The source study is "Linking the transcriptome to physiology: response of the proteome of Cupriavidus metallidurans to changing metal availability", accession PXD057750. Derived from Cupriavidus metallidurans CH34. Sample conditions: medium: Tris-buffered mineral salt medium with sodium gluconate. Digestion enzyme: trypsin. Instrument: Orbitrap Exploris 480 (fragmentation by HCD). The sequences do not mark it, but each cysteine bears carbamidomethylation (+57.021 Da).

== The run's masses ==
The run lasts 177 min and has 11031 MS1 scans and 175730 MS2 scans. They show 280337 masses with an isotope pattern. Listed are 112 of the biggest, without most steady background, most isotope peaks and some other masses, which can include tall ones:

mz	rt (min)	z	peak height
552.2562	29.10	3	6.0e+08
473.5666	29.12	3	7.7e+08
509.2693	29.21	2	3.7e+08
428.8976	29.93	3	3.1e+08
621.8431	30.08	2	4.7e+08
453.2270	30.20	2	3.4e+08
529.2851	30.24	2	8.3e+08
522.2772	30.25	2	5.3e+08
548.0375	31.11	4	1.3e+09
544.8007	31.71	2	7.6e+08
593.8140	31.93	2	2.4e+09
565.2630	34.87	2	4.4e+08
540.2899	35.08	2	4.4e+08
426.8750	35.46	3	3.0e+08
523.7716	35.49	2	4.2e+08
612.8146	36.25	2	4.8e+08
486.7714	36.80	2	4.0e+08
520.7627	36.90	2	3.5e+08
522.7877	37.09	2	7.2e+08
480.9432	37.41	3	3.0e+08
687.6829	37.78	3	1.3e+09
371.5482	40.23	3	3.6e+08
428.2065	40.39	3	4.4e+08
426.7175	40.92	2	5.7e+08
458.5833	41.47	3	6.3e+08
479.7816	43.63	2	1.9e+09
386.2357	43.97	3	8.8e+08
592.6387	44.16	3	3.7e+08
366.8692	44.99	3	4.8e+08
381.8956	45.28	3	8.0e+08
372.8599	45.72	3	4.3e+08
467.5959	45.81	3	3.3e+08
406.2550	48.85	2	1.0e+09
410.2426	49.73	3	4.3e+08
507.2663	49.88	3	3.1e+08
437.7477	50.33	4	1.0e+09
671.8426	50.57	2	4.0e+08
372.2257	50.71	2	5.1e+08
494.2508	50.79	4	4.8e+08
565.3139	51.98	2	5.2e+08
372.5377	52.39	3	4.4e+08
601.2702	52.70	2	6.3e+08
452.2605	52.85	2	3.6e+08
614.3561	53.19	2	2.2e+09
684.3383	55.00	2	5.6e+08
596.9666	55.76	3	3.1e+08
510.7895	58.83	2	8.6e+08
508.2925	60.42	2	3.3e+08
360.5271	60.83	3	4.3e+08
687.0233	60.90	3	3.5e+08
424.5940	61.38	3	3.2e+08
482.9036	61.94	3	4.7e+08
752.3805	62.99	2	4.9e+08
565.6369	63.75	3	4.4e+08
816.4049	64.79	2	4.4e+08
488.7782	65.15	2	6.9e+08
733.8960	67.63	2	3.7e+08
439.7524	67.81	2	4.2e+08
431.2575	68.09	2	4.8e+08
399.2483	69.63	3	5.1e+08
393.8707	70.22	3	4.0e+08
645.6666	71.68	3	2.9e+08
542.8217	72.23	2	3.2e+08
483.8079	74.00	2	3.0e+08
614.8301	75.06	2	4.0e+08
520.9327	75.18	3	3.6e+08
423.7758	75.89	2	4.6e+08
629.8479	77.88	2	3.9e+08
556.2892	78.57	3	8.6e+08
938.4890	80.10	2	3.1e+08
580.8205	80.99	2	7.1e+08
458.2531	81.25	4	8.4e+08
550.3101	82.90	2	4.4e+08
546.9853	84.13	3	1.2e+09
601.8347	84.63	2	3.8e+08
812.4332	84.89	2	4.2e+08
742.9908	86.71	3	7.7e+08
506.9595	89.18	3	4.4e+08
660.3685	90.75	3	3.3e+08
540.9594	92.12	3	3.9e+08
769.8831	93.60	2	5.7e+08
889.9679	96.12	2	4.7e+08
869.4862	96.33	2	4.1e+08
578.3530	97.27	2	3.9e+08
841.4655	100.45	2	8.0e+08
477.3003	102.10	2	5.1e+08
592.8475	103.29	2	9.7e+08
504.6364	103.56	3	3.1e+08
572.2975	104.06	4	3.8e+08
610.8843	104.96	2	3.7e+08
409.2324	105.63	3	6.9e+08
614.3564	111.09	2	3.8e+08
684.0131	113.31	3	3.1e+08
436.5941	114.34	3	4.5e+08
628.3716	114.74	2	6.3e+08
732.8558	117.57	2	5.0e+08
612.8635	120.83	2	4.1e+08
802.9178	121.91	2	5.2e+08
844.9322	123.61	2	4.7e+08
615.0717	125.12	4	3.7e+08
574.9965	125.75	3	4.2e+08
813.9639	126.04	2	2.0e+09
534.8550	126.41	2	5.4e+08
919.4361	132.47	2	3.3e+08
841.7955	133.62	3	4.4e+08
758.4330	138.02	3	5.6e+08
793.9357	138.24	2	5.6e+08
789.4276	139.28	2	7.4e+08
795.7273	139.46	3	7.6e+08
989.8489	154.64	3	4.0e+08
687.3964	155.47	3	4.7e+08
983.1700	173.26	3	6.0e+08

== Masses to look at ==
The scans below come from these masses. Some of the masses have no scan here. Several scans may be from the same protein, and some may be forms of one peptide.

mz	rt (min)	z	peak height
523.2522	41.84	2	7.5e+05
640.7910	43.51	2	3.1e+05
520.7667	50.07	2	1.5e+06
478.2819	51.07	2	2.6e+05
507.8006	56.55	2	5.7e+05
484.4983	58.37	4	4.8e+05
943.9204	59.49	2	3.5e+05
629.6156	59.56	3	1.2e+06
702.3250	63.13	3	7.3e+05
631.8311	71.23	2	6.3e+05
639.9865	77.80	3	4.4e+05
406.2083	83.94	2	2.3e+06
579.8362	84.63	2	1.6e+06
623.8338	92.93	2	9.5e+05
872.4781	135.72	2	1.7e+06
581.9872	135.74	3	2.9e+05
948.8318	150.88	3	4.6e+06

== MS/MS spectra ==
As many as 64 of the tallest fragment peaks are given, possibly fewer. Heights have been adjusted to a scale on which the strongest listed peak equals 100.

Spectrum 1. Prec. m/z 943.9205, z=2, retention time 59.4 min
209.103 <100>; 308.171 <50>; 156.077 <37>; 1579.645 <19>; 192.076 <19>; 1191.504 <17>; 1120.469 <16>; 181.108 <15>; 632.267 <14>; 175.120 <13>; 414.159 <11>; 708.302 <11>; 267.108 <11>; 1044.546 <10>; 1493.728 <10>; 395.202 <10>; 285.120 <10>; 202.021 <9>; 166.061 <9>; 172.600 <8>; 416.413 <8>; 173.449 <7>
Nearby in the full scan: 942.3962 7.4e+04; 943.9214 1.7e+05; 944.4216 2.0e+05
Top candidate: AHVSTAEAGACSLFAEEH, probability 0.99
Identified fragments: 209.103 = b2 | 308.171 = b3 | 156.077 = y1 | 1579.645 = y15 | 1191.504 = y11 | 1120.469 = y10 | 181.108 = a2 | 632.267 = y5 | 414.159 = y3 | 267.108 = y2-H2O | 395.202 = b4 | 285.120 = y2

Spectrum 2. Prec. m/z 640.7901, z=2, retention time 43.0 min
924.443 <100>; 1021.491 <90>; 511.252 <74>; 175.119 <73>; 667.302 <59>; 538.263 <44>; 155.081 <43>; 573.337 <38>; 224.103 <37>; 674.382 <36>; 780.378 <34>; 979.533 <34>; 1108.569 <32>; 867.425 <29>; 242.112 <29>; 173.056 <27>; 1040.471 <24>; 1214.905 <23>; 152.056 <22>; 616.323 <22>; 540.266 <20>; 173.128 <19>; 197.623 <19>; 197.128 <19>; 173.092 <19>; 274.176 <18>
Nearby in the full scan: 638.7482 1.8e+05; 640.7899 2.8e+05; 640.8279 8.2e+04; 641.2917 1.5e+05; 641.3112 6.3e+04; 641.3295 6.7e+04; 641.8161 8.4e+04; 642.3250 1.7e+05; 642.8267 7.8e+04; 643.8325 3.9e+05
Top candidate: DGSPGSLEAYER, probability 0.99
Identified fragments: 924.443 = y8 | 1021.491 = y9 | 511.252 = y9^2 | 175.119 = y1 | 667.302 = y5 | 538.263 = y4 | 155.081 = int PG | 224.103 = int GSP-H2O | 780.378 = y6 | 867.425 = y7 | 242.112 = int GSP | 173.056 = b2

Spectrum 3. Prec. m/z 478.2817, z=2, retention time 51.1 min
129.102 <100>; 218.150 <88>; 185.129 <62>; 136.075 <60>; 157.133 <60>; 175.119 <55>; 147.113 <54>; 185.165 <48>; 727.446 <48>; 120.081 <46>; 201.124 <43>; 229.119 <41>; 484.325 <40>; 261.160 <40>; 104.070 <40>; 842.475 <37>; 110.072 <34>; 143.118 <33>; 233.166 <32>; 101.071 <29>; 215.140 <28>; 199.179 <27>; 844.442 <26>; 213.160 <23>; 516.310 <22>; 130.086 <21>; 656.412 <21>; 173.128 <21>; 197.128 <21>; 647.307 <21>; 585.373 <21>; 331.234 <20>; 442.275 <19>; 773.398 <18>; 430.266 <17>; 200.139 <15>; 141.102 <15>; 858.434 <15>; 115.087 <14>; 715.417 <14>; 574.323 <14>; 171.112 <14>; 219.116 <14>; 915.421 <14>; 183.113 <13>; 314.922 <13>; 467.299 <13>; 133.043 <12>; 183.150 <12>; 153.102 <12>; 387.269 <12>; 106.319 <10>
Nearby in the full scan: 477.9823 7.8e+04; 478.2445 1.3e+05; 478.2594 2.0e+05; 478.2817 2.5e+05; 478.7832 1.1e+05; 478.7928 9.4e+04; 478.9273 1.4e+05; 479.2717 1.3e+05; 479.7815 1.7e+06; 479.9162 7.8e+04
Top candidate: LDAATPLVR, probability 0.99
Identified fragments: 175.119 = y1 | 727.446 = y7 | 201.124 = a2 | 229.119 = b2 | 484.325 = y4 | 842.475 = y8 | 656.412 = y6 | 585.373 = y5 | 467.299 = y4-NH3 | 387.269 = y3

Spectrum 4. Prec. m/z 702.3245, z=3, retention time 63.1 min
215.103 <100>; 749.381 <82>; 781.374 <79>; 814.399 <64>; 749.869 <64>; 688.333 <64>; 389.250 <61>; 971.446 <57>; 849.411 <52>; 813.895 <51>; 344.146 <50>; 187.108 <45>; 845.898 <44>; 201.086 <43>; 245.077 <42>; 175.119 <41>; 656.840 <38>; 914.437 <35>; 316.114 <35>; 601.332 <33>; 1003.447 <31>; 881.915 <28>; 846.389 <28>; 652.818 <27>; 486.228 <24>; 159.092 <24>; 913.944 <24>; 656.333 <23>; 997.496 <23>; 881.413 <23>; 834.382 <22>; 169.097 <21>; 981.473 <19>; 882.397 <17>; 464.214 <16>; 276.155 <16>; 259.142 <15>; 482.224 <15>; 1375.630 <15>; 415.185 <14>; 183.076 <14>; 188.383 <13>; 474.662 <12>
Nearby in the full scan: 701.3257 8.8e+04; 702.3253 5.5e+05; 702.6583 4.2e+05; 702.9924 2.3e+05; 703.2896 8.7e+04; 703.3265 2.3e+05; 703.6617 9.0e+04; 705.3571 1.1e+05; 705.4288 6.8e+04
Top candidate: VDEAEWASRPM[+15.9949]DTPDLTR, probability 0.98
Identified fragments: 215.103 = b2 | 781.374 = y13^2 | 814.399 = y14-CH4SO^2 isotope | 688.333 = y12^2 | 389.250 = y3 | 971.446 = y17-CH4SO^2 | 849.411 = y15-CH4SO^2 | 813.895 = y14-CH4SO^2 | 344.146 = b3 | 187.108 = a2 | 845.898 = y14^2 | 201.086 = int EA | 245.077 = int DE | 175.119 = y1 | 316.114 = int DEA | 601.332 = y5 | 1003.447 = y17^2 | 881.915 = y15^2 isotope | 652.818 = y11^2 | 159.092 = immonium W | 656.333 = y12-CH4SO^2 | 997.496 = y9-CH4SO | 881.413 = y15^2 | 259.142 = y2-NH3 | 415.185 = b4 | 183.076 = int EA-H2O

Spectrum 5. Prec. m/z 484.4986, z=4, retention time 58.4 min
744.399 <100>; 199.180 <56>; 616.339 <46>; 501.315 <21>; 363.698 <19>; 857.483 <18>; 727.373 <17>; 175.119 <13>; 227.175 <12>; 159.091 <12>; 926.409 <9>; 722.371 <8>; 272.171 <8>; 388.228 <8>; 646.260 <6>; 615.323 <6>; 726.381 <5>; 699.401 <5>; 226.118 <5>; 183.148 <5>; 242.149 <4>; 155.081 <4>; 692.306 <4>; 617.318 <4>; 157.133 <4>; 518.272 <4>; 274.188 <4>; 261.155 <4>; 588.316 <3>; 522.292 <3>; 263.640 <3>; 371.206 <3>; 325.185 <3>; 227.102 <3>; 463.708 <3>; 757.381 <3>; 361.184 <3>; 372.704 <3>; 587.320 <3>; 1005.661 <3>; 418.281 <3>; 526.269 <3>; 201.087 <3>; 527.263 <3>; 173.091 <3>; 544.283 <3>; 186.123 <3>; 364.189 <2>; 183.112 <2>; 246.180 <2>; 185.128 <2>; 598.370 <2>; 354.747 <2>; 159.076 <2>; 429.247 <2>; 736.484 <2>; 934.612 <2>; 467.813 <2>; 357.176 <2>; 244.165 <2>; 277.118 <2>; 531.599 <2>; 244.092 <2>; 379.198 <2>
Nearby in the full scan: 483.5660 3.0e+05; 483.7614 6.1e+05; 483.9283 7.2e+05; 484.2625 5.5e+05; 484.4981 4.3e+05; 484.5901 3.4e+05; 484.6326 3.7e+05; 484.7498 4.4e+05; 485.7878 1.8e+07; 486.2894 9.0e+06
Top candidate: QTLPEQALKPHWDESR, probability 0.90
Identified fragments: 175.119 = y1 | 159.091 = immonium W | 926.409 = y7 | 325.185 = b3-H2O | 463.708 = y7^2 | 531.599 = y13^3
Apparently also in the isolation window: RATQSAIAEFEVK/3 at m/z 483.93, with 246.180 = y2 | 522.292 = y4 | 544.283 = b5 | 615.323 = b6 | 722.371 = y6

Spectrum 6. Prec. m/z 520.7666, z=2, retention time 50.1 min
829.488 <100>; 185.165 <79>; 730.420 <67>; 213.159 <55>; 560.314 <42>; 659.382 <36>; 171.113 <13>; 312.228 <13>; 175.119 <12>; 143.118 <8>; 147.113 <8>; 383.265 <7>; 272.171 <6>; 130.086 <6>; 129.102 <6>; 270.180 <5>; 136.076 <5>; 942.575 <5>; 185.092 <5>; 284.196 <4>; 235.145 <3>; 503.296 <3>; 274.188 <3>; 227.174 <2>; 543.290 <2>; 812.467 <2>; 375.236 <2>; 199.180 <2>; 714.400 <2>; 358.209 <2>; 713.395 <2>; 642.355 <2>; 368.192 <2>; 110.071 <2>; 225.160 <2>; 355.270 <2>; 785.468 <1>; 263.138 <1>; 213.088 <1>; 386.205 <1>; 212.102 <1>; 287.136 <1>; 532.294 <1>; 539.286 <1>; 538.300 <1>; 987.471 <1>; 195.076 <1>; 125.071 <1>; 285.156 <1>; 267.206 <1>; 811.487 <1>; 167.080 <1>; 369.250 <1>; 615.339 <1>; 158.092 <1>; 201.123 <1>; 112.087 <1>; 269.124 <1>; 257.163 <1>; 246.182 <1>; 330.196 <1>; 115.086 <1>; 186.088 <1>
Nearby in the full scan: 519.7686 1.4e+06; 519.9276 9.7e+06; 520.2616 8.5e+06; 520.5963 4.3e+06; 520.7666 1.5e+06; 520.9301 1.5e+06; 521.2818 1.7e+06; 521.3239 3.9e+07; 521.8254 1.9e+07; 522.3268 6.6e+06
Top candidate: none found
Part of the spectrum fits: VIVAVGQTVR/2 at m/z 521.32, with 175.119 = y1 | 213.159 = b2 | 274.188 = y2 | 312.228 = b3 | 375.236 = y3 | 383.265 = b4 | 503.296 = y4 | 560.314 = y5 | 659.382 = y6 | 730.420 = y7 | 829.488 = y8 | 942.575 = y9

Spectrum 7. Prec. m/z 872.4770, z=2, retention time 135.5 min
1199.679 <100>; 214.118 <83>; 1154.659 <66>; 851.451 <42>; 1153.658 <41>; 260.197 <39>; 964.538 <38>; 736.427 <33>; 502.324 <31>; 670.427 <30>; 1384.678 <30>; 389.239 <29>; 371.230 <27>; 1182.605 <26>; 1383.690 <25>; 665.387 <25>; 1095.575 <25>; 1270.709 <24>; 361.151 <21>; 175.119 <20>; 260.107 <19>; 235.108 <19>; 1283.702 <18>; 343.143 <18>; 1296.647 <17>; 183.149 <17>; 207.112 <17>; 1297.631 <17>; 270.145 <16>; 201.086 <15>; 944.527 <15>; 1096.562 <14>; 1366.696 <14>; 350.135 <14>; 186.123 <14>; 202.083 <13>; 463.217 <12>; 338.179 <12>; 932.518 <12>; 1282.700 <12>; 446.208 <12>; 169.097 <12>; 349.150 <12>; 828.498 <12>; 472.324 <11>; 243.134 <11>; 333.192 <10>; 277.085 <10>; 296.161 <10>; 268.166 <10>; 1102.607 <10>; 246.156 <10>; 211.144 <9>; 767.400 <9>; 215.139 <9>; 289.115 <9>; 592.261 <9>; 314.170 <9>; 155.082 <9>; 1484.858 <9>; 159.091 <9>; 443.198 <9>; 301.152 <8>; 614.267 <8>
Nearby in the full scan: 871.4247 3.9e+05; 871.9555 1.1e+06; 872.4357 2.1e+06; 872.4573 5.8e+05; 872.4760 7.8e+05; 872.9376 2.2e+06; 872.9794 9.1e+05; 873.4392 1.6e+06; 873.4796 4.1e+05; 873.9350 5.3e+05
Top candidate: VCTIAPGLFDTPLLAR, probability 0.99
Identified fragments: 1199.679 = y11 | 670.427 = y6 | 1270.709 = y12 | 361.151 = b3 | 175.119 = y1 | 260.107 = b2 | 343.143 = b3-H2O | 932.518 = y8 | 446.208 = int CTIA | 472.324 = y4 | 268.166 = int PGL | 246.156 = y2 | 1484.858 = y14
Apparently also in the isolation window: GGVFSNSMLDAYIELK/2 at m/z 872.43, with 214.118 = b3 | 260.197 = y2 | 389.239 = y3 | 502.324 = y4 | 665.387 = y5 | 736.427 = y6 | 851.451 = y7 | 964.538 = y8 | 1095.575 = y9 | 1182.605 = y10 | 1296.647 = y11

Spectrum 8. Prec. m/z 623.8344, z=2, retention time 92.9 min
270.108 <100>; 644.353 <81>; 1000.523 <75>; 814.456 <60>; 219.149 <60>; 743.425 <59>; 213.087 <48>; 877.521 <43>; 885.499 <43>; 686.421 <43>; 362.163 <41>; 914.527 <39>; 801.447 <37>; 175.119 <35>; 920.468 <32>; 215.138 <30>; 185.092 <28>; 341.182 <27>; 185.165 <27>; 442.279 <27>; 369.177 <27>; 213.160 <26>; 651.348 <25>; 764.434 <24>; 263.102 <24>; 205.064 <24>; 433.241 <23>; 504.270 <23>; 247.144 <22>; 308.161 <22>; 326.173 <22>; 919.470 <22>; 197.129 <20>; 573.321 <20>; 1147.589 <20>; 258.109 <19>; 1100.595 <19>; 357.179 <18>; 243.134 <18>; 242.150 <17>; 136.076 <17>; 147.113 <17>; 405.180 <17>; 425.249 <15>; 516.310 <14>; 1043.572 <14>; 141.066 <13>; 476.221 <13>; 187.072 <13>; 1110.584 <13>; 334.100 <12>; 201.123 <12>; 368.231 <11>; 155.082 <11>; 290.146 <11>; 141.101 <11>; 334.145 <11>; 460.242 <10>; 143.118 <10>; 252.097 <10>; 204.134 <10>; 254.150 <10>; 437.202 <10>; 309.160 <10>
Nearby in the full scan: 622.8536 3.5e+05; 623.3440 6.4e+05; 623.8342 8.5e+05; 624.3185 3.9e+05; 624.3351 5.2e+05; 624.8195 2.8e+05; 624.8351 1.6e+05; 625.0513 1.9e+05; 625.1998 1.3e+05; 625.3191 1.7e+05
Top candidate: VFDAAVAMGPLR, probability 0.99
Identified fragments: 644.353 = y6 | 1000.523 = y10 | 814.456 = y8 | 219.149 = a2 | 743.425 = y7 | 885.499 = y9 | 175.119 = y1 | 442.279 = y4 | 247.144 = b2 | 573.321 = y5 | 1147.589 = y11 | 258.109 = int DAA | 357.179 = int DAAV | 242.150 = int AAV | 405.180 = int FDAA | 425.249 = y4-NH3 | 368.231 = y3-NH3
Apparently also in the isolation window: M[+15.9949]GELDGLLLDR/2 at m/z 624.32, with 205.064 = b2 | 290.146 = y2 | 516.310 = y4 | 686.421 = y6 | 801.447 = y7 | 914.527 = y8 | 1043.572 = y9 | 1100.595 = y10

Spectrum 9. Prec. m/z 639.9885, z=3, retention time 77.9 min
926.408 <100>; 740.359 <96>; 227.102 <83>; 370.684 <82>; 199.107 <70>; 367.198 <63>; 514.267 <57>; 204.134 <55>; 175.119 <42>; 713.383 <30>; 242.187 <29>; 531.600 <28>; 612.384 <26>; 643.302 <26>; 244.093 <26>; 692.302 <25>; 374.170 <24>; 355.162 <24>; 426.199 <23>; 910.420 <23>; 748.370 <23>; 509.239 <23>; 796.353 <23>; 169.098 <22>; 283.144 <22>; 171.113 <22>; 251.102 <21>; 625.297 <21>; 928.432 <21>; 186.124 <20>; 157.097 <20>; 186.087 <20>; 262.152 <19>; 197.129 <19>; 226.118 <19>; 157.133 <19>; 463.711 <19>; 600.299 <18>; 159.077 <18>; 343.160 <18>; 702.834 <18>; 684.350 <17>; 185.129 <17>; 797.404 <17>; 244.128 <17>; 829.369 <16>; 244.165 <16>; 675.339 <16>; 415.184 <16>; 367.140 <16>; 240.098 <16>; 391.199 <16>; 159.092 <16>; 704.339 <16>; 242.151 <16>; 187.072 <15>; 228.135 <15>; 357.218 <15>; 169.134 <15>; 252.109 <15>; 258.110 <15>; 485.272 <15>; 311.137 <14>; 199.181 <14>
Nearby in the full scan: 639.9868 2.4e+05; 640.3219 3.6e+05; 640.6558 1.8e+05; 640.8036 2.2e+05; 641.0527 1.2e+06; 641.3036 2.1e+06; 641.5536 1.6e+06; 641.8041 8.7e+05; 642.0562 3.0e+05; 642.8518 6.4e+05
Against scan 5, the neutral mass is about 17.02 Da lighter. Shared peaks include scan 5's y1, y7, y7^2 and y13^3.
Top candidate: [-17.0265]-QTLPEQALKPHWDESR, probability 0.90
Identified fragments: 926.408 = y7 | 175.119 = y1 | 531.600 = y13^3 | 692.302 = y5 | 374.170 = y3-NH3 | 748.370 = y12^2 | 262.152 = y2 | 463.711 = y7^2 | 675.339 = y11-NH3^2 | 415.184 = y6^2 | 391.199 = y3 | 159.092 = immonium W

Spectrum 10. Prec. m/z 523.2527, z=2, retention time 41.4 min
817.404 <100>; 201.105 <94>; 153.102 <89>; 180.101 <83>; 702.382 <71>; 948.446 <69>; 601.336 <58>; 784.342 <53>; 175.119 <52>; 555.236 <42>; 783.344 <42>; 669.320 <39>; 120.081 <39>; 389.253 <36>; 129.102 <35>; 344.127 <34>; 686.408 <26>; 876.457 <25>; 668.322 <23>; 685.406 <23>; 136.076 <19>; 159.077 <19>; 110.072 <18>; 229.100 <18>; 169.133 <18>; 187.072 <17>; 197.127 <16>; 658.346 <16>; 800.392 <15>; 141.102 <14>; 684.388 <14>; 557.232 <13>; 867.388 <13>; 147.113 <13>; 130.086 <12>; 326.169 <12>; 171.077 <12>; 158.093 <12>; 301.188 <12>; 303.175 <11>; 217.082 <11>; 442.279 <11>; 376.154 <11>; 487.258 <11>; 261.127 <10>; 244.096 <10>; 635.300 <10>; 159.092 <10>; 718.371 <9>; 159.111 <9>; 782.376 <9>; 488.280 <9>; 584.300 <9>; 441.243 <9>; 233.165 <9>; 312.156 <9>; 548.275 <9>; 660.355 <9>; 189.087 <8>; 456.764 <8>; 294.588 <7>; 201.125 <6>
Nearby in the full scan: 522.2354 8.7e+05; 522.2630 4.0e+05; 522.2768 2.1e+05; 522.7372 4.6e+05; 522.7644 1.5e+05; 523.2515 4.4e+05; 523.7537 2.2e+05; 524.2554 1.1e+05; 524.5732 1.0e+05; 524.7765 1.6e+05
Relative to scan 4, this peptide measures about 1059.46 Da lighter. Recurring here: that scan's y1, y3 and y5.
Top candidate: PMDTPDLTR, probability 0.99
Identified fragments: 817.404 = y7 | 201.105 = a2 | 702.382 = y6 | 948.446 = y8 | 601.336 = y5 | 175.119 = y1 | 389.253 = y3 | 344.127 = b3 | 229.100 = b2 | 326.169 = int PDL | 158.093 = y1-NH3 | 584.300 = y5-NH3

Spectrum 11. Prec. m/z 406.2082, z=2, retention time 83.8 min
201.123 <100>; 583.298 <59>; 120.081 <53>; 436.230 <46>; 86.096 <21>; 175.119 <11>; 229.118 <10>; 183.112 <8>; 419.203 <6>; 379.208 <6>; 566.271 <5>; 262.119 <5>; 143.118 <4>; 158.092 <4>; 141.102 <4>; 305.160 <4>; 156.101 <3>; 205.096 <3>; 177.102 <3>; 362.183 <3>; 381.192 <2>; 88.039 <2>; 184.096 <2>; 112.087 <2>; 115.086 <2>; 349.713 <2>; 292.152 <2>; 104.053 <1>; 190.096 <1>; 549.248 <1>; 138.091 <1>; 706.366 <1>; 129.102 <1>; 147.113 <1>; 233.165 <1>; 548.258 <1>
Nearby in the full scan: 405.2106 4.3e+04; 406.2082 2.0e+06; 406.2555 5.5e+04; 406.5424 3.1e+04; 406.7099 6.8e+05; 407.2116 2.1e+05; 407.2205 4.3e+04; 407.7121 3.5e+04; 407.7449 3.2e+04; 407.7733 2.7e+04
Top candidate: DLFGGFR, probability 0.75
Identified fragments: 201.123 = a2 | 583.298 = y5 | 120.081 = immonium F | 436.230 = y4 | 86.096 = immonium L/I | 175.119 = y1 | 229.118 = b2 | 419.203 = y4-NH3 | 379.208 = y3 | 566.271 = y5-NH3 | 262.119 = int FGG | 158.092 = y1-NH3 | 305.160 = y2-NH3 | 205.096 = int FG | 177.102 = int FG-CO | 362.183 = y3-NH3 | 88.039 = a1 | 112.087 = immonium R-NH3 | 292.152 = y5^2

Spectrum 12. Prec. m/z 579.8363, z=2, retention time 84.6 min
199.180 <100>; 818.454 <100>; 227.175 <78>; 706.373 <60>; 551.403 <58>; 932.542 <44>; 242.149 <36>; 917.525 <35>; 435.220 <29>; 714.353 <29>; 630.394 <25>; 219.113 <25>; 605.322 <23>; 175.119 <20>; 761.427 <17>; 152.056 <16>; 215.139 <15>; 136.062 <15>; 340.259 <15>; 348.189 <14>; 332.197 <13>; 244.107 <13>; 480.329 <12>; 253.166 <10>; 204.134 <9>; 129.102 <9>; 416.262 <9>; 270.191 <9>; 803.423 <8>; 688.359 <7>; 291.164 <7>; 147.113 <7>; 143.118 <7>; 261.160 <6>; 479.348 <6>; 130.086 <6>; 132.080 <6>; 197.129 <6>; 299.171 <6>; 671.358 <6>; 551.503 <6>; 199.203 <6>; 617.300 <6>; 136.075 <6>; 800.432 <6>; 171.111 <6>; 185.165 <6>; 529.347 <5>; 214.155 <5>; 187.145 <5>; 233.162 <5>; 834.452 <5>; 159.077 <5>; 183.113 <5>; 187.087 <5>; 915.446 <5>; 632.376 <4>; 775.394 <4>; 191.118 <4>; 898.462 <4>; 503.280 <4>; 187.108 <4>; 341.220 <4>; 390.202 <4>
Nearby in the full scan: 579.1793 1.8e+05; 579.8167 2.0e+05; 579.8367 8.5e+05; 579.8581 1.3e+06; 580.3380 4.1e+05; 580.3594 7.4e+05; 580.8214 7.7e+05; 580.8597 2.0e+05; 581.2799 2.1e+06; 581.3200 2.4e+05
Top candidate: AGIVGMTIVAAR, probability 0.99
Identified fragments: 818.454 = y8 | 242.149 = b3 | 917.525 = y9 | 630.394 = y6 | 175.119 = y1 | 761.427 = y7 | 416.262 = y4 | 529.347 = y5 | 214.155 = a3 | 341.220 = b4
Apparently also in the isolation window: IILITGISGSGK/2 at m/z 579.86, with 147.113 = y1 | 204.134 = y2 | 227.175 = b2 | 291.164 = y3 | 340.259 = b3 | 348.189 = y4 | 435.220 = y5 | 605.322 = y7 | 706.373 = y8 | 932.542 = y10

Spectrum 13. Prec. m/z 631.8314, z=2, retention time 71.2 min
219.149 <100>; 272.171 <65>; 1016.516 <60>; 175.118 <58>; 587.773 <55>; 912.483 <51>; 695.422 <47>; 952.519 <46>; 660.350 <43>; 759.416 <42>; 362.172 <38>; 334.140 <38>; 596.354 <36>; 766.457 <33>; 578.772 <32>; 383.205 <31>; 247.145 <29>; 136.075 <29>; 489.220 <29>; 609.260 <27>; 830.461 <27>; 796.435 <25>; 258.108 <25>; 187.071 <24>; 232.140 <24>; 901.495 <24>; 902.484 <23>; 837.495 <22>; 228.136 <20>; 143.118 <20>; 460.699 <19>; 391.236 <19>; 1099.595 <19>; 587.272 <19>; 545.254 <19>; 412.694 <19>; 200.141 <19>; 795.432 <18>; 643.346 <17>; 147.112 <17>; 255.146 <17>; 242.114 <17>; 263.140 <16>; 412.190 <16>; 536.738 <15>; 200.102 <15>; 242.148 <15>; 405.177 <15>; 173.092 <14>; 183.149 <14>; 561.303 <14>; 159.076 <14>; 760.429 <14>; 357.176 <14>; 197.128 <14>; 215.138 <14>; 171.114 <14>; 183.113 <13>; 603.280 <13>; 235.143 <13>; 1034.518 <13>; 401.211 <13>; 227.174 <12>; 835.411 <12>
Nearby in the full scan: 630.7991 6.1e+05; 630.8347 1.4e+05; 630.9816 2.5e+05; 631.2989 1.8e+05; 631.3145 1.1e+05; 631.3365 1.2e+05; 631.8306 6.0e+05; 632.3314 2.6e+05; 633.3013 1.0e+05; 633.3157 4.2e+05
Against scan 8, the neutral mass is about 15.99 Da heavier. Shared peaks include that scan's b2 and y1. Shifted by that mass: that scan's y6 to 660.350, y7 to 759.416, y8 to 830.461, y9 to 901.495, y10 to 1016.516.
Top candidate: VFDAAVAM[+15.9949]GPLR, probability 0.98
Identified fragments: 219.149 = a2 | 1016.516 = y10 | 175.118 = y1 | 695.422 = y7-CH4SO | 952.519 = y10-CH4SO | 660.350 = y6 | 759.416 = y7 | 362.172 = b3 | 334.140 = int FDA | 596.354 = y6-CH4SO | 766.457 = y8-CH4SO | 247.145 = b2 | 830.461 = y8 | 258.108 = int DAA | 901.495 = y9 | 837.495 = y9-CH4SO | 1099.595 = y11-CH4SO | 405.177 = int FDAA | 357.176 = int DAAV

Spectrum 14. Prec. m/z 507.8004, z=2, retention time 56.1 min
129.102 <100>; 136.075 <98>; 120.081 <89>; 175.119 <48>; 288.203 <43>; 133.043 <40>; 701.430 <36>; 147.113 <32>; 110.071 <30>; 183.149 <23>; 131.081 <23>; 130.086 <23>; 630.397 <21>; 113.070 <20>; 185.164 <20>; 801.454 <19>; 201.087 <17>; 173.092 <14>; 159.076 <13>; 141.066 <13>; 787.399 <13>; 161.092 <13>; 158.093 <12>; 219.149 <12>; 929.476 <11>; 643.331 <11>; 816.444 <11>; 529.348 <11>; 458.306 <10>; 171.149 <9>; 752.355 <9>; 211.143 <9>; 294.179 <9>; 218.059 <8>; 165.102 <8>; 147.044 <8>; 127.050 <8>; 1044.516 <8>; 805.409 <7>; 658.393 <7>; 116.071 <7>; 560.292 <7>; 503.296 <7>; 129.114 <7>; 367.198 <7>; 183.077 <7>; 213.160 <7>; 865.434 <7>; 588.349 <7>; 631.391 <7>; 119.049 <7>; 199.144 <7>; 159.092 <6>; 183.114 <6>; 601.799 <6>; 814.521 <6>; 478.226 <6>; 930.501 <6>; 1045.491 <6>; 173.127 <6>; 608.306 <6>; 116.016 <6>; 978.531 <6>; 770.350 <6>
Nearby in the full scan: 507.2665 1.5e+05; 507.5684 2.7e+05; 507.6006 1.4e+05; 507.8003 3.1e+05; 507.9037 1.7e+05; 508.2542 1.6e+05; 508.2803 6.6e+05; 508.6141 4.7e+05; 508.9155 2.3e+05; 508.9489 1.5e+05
Top candidate: EAIATAALVR, probability 0.95
Identified fragments: 175.119 = y1 | 701.430 = y7 | 630.397 = y6 | 201.087 = b2 | 173.092 = a2 | 158.093 = y1-NH3 | 529.348 = y5 | 458.306 = y4 | 129.114 = immonium R | 367.198 = b4-H2O | 183.077 = b2-H2O | 814.521 = y8

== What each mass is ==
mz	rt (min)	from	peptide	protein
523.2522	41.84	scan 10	PMDTPDLTR	edd1
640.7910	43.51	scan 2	DGSPGSLEAYER	hadH
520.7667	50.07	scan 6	unassigned	-
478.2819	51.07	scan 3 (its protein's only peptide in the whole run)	LDAATPLVR	queG (rests on one peptide)
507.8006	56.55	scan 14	EAIATAALVR	Alkylhydroperoxidase AhpD core (Q1LF64)
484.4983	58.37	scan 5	QTLPEQALKPHWDESR	Alkylhydroperoxidase AhpD core (Q1LF64)
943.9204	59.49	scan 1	AHVSTAEAGACSLFAEEH	edd1
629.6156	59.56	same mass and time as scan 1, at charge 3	AHVSTAEAGACSLFAEEH	edd1
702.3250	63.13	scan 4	VDEAEWASRPM[+15.9949]DTPDLTR	edd1
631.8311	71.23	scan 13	VFDAAVAM[+15.9949]GPLR	hadH
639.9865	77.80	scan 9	[-17.0265]-QTLPEQALKPHWDESR	Alkylhydroperoxidase AhpD core (Q1LF64)
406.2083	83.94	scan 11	DLFGGFR (uncertain)	edd1, if the peptide is right
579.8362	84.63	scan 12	AGIVGMTIVAAR	hadH
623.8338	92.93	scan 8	VFDAAVAMGPLR	hadH
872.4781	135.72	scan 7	VCTIAPGLFDTPLLAR	hadH
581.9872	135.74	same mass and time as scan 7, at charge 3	VCTIAPGLFDTPLLAR	hadH
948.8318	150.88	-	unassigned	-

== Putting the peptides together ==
- Scans 1, 4 and 10: 3 peptides of Phosphogluconate dehydratase (edd1, Q1LB15). These scans cover residues 651-668 and 683-700 of its 700 residues. Scan 11 may belong here too.
- Scans 2, 7, 8, 12 and 13: 4 peptides of Short-chain dehydrogenase/reductase SDR (hadH, Q1LCW2). These scans cover residues 70-81, 99-110, 166-177 and 186-201 of its 255 residues.
- Scans 5, 9 and 14: 2 peptides of Alkylhydroperoxidase AhpD core (Rmet_4347, Q1LF64). These scans cover residues 75-90 and 140-149 of its 169 residues.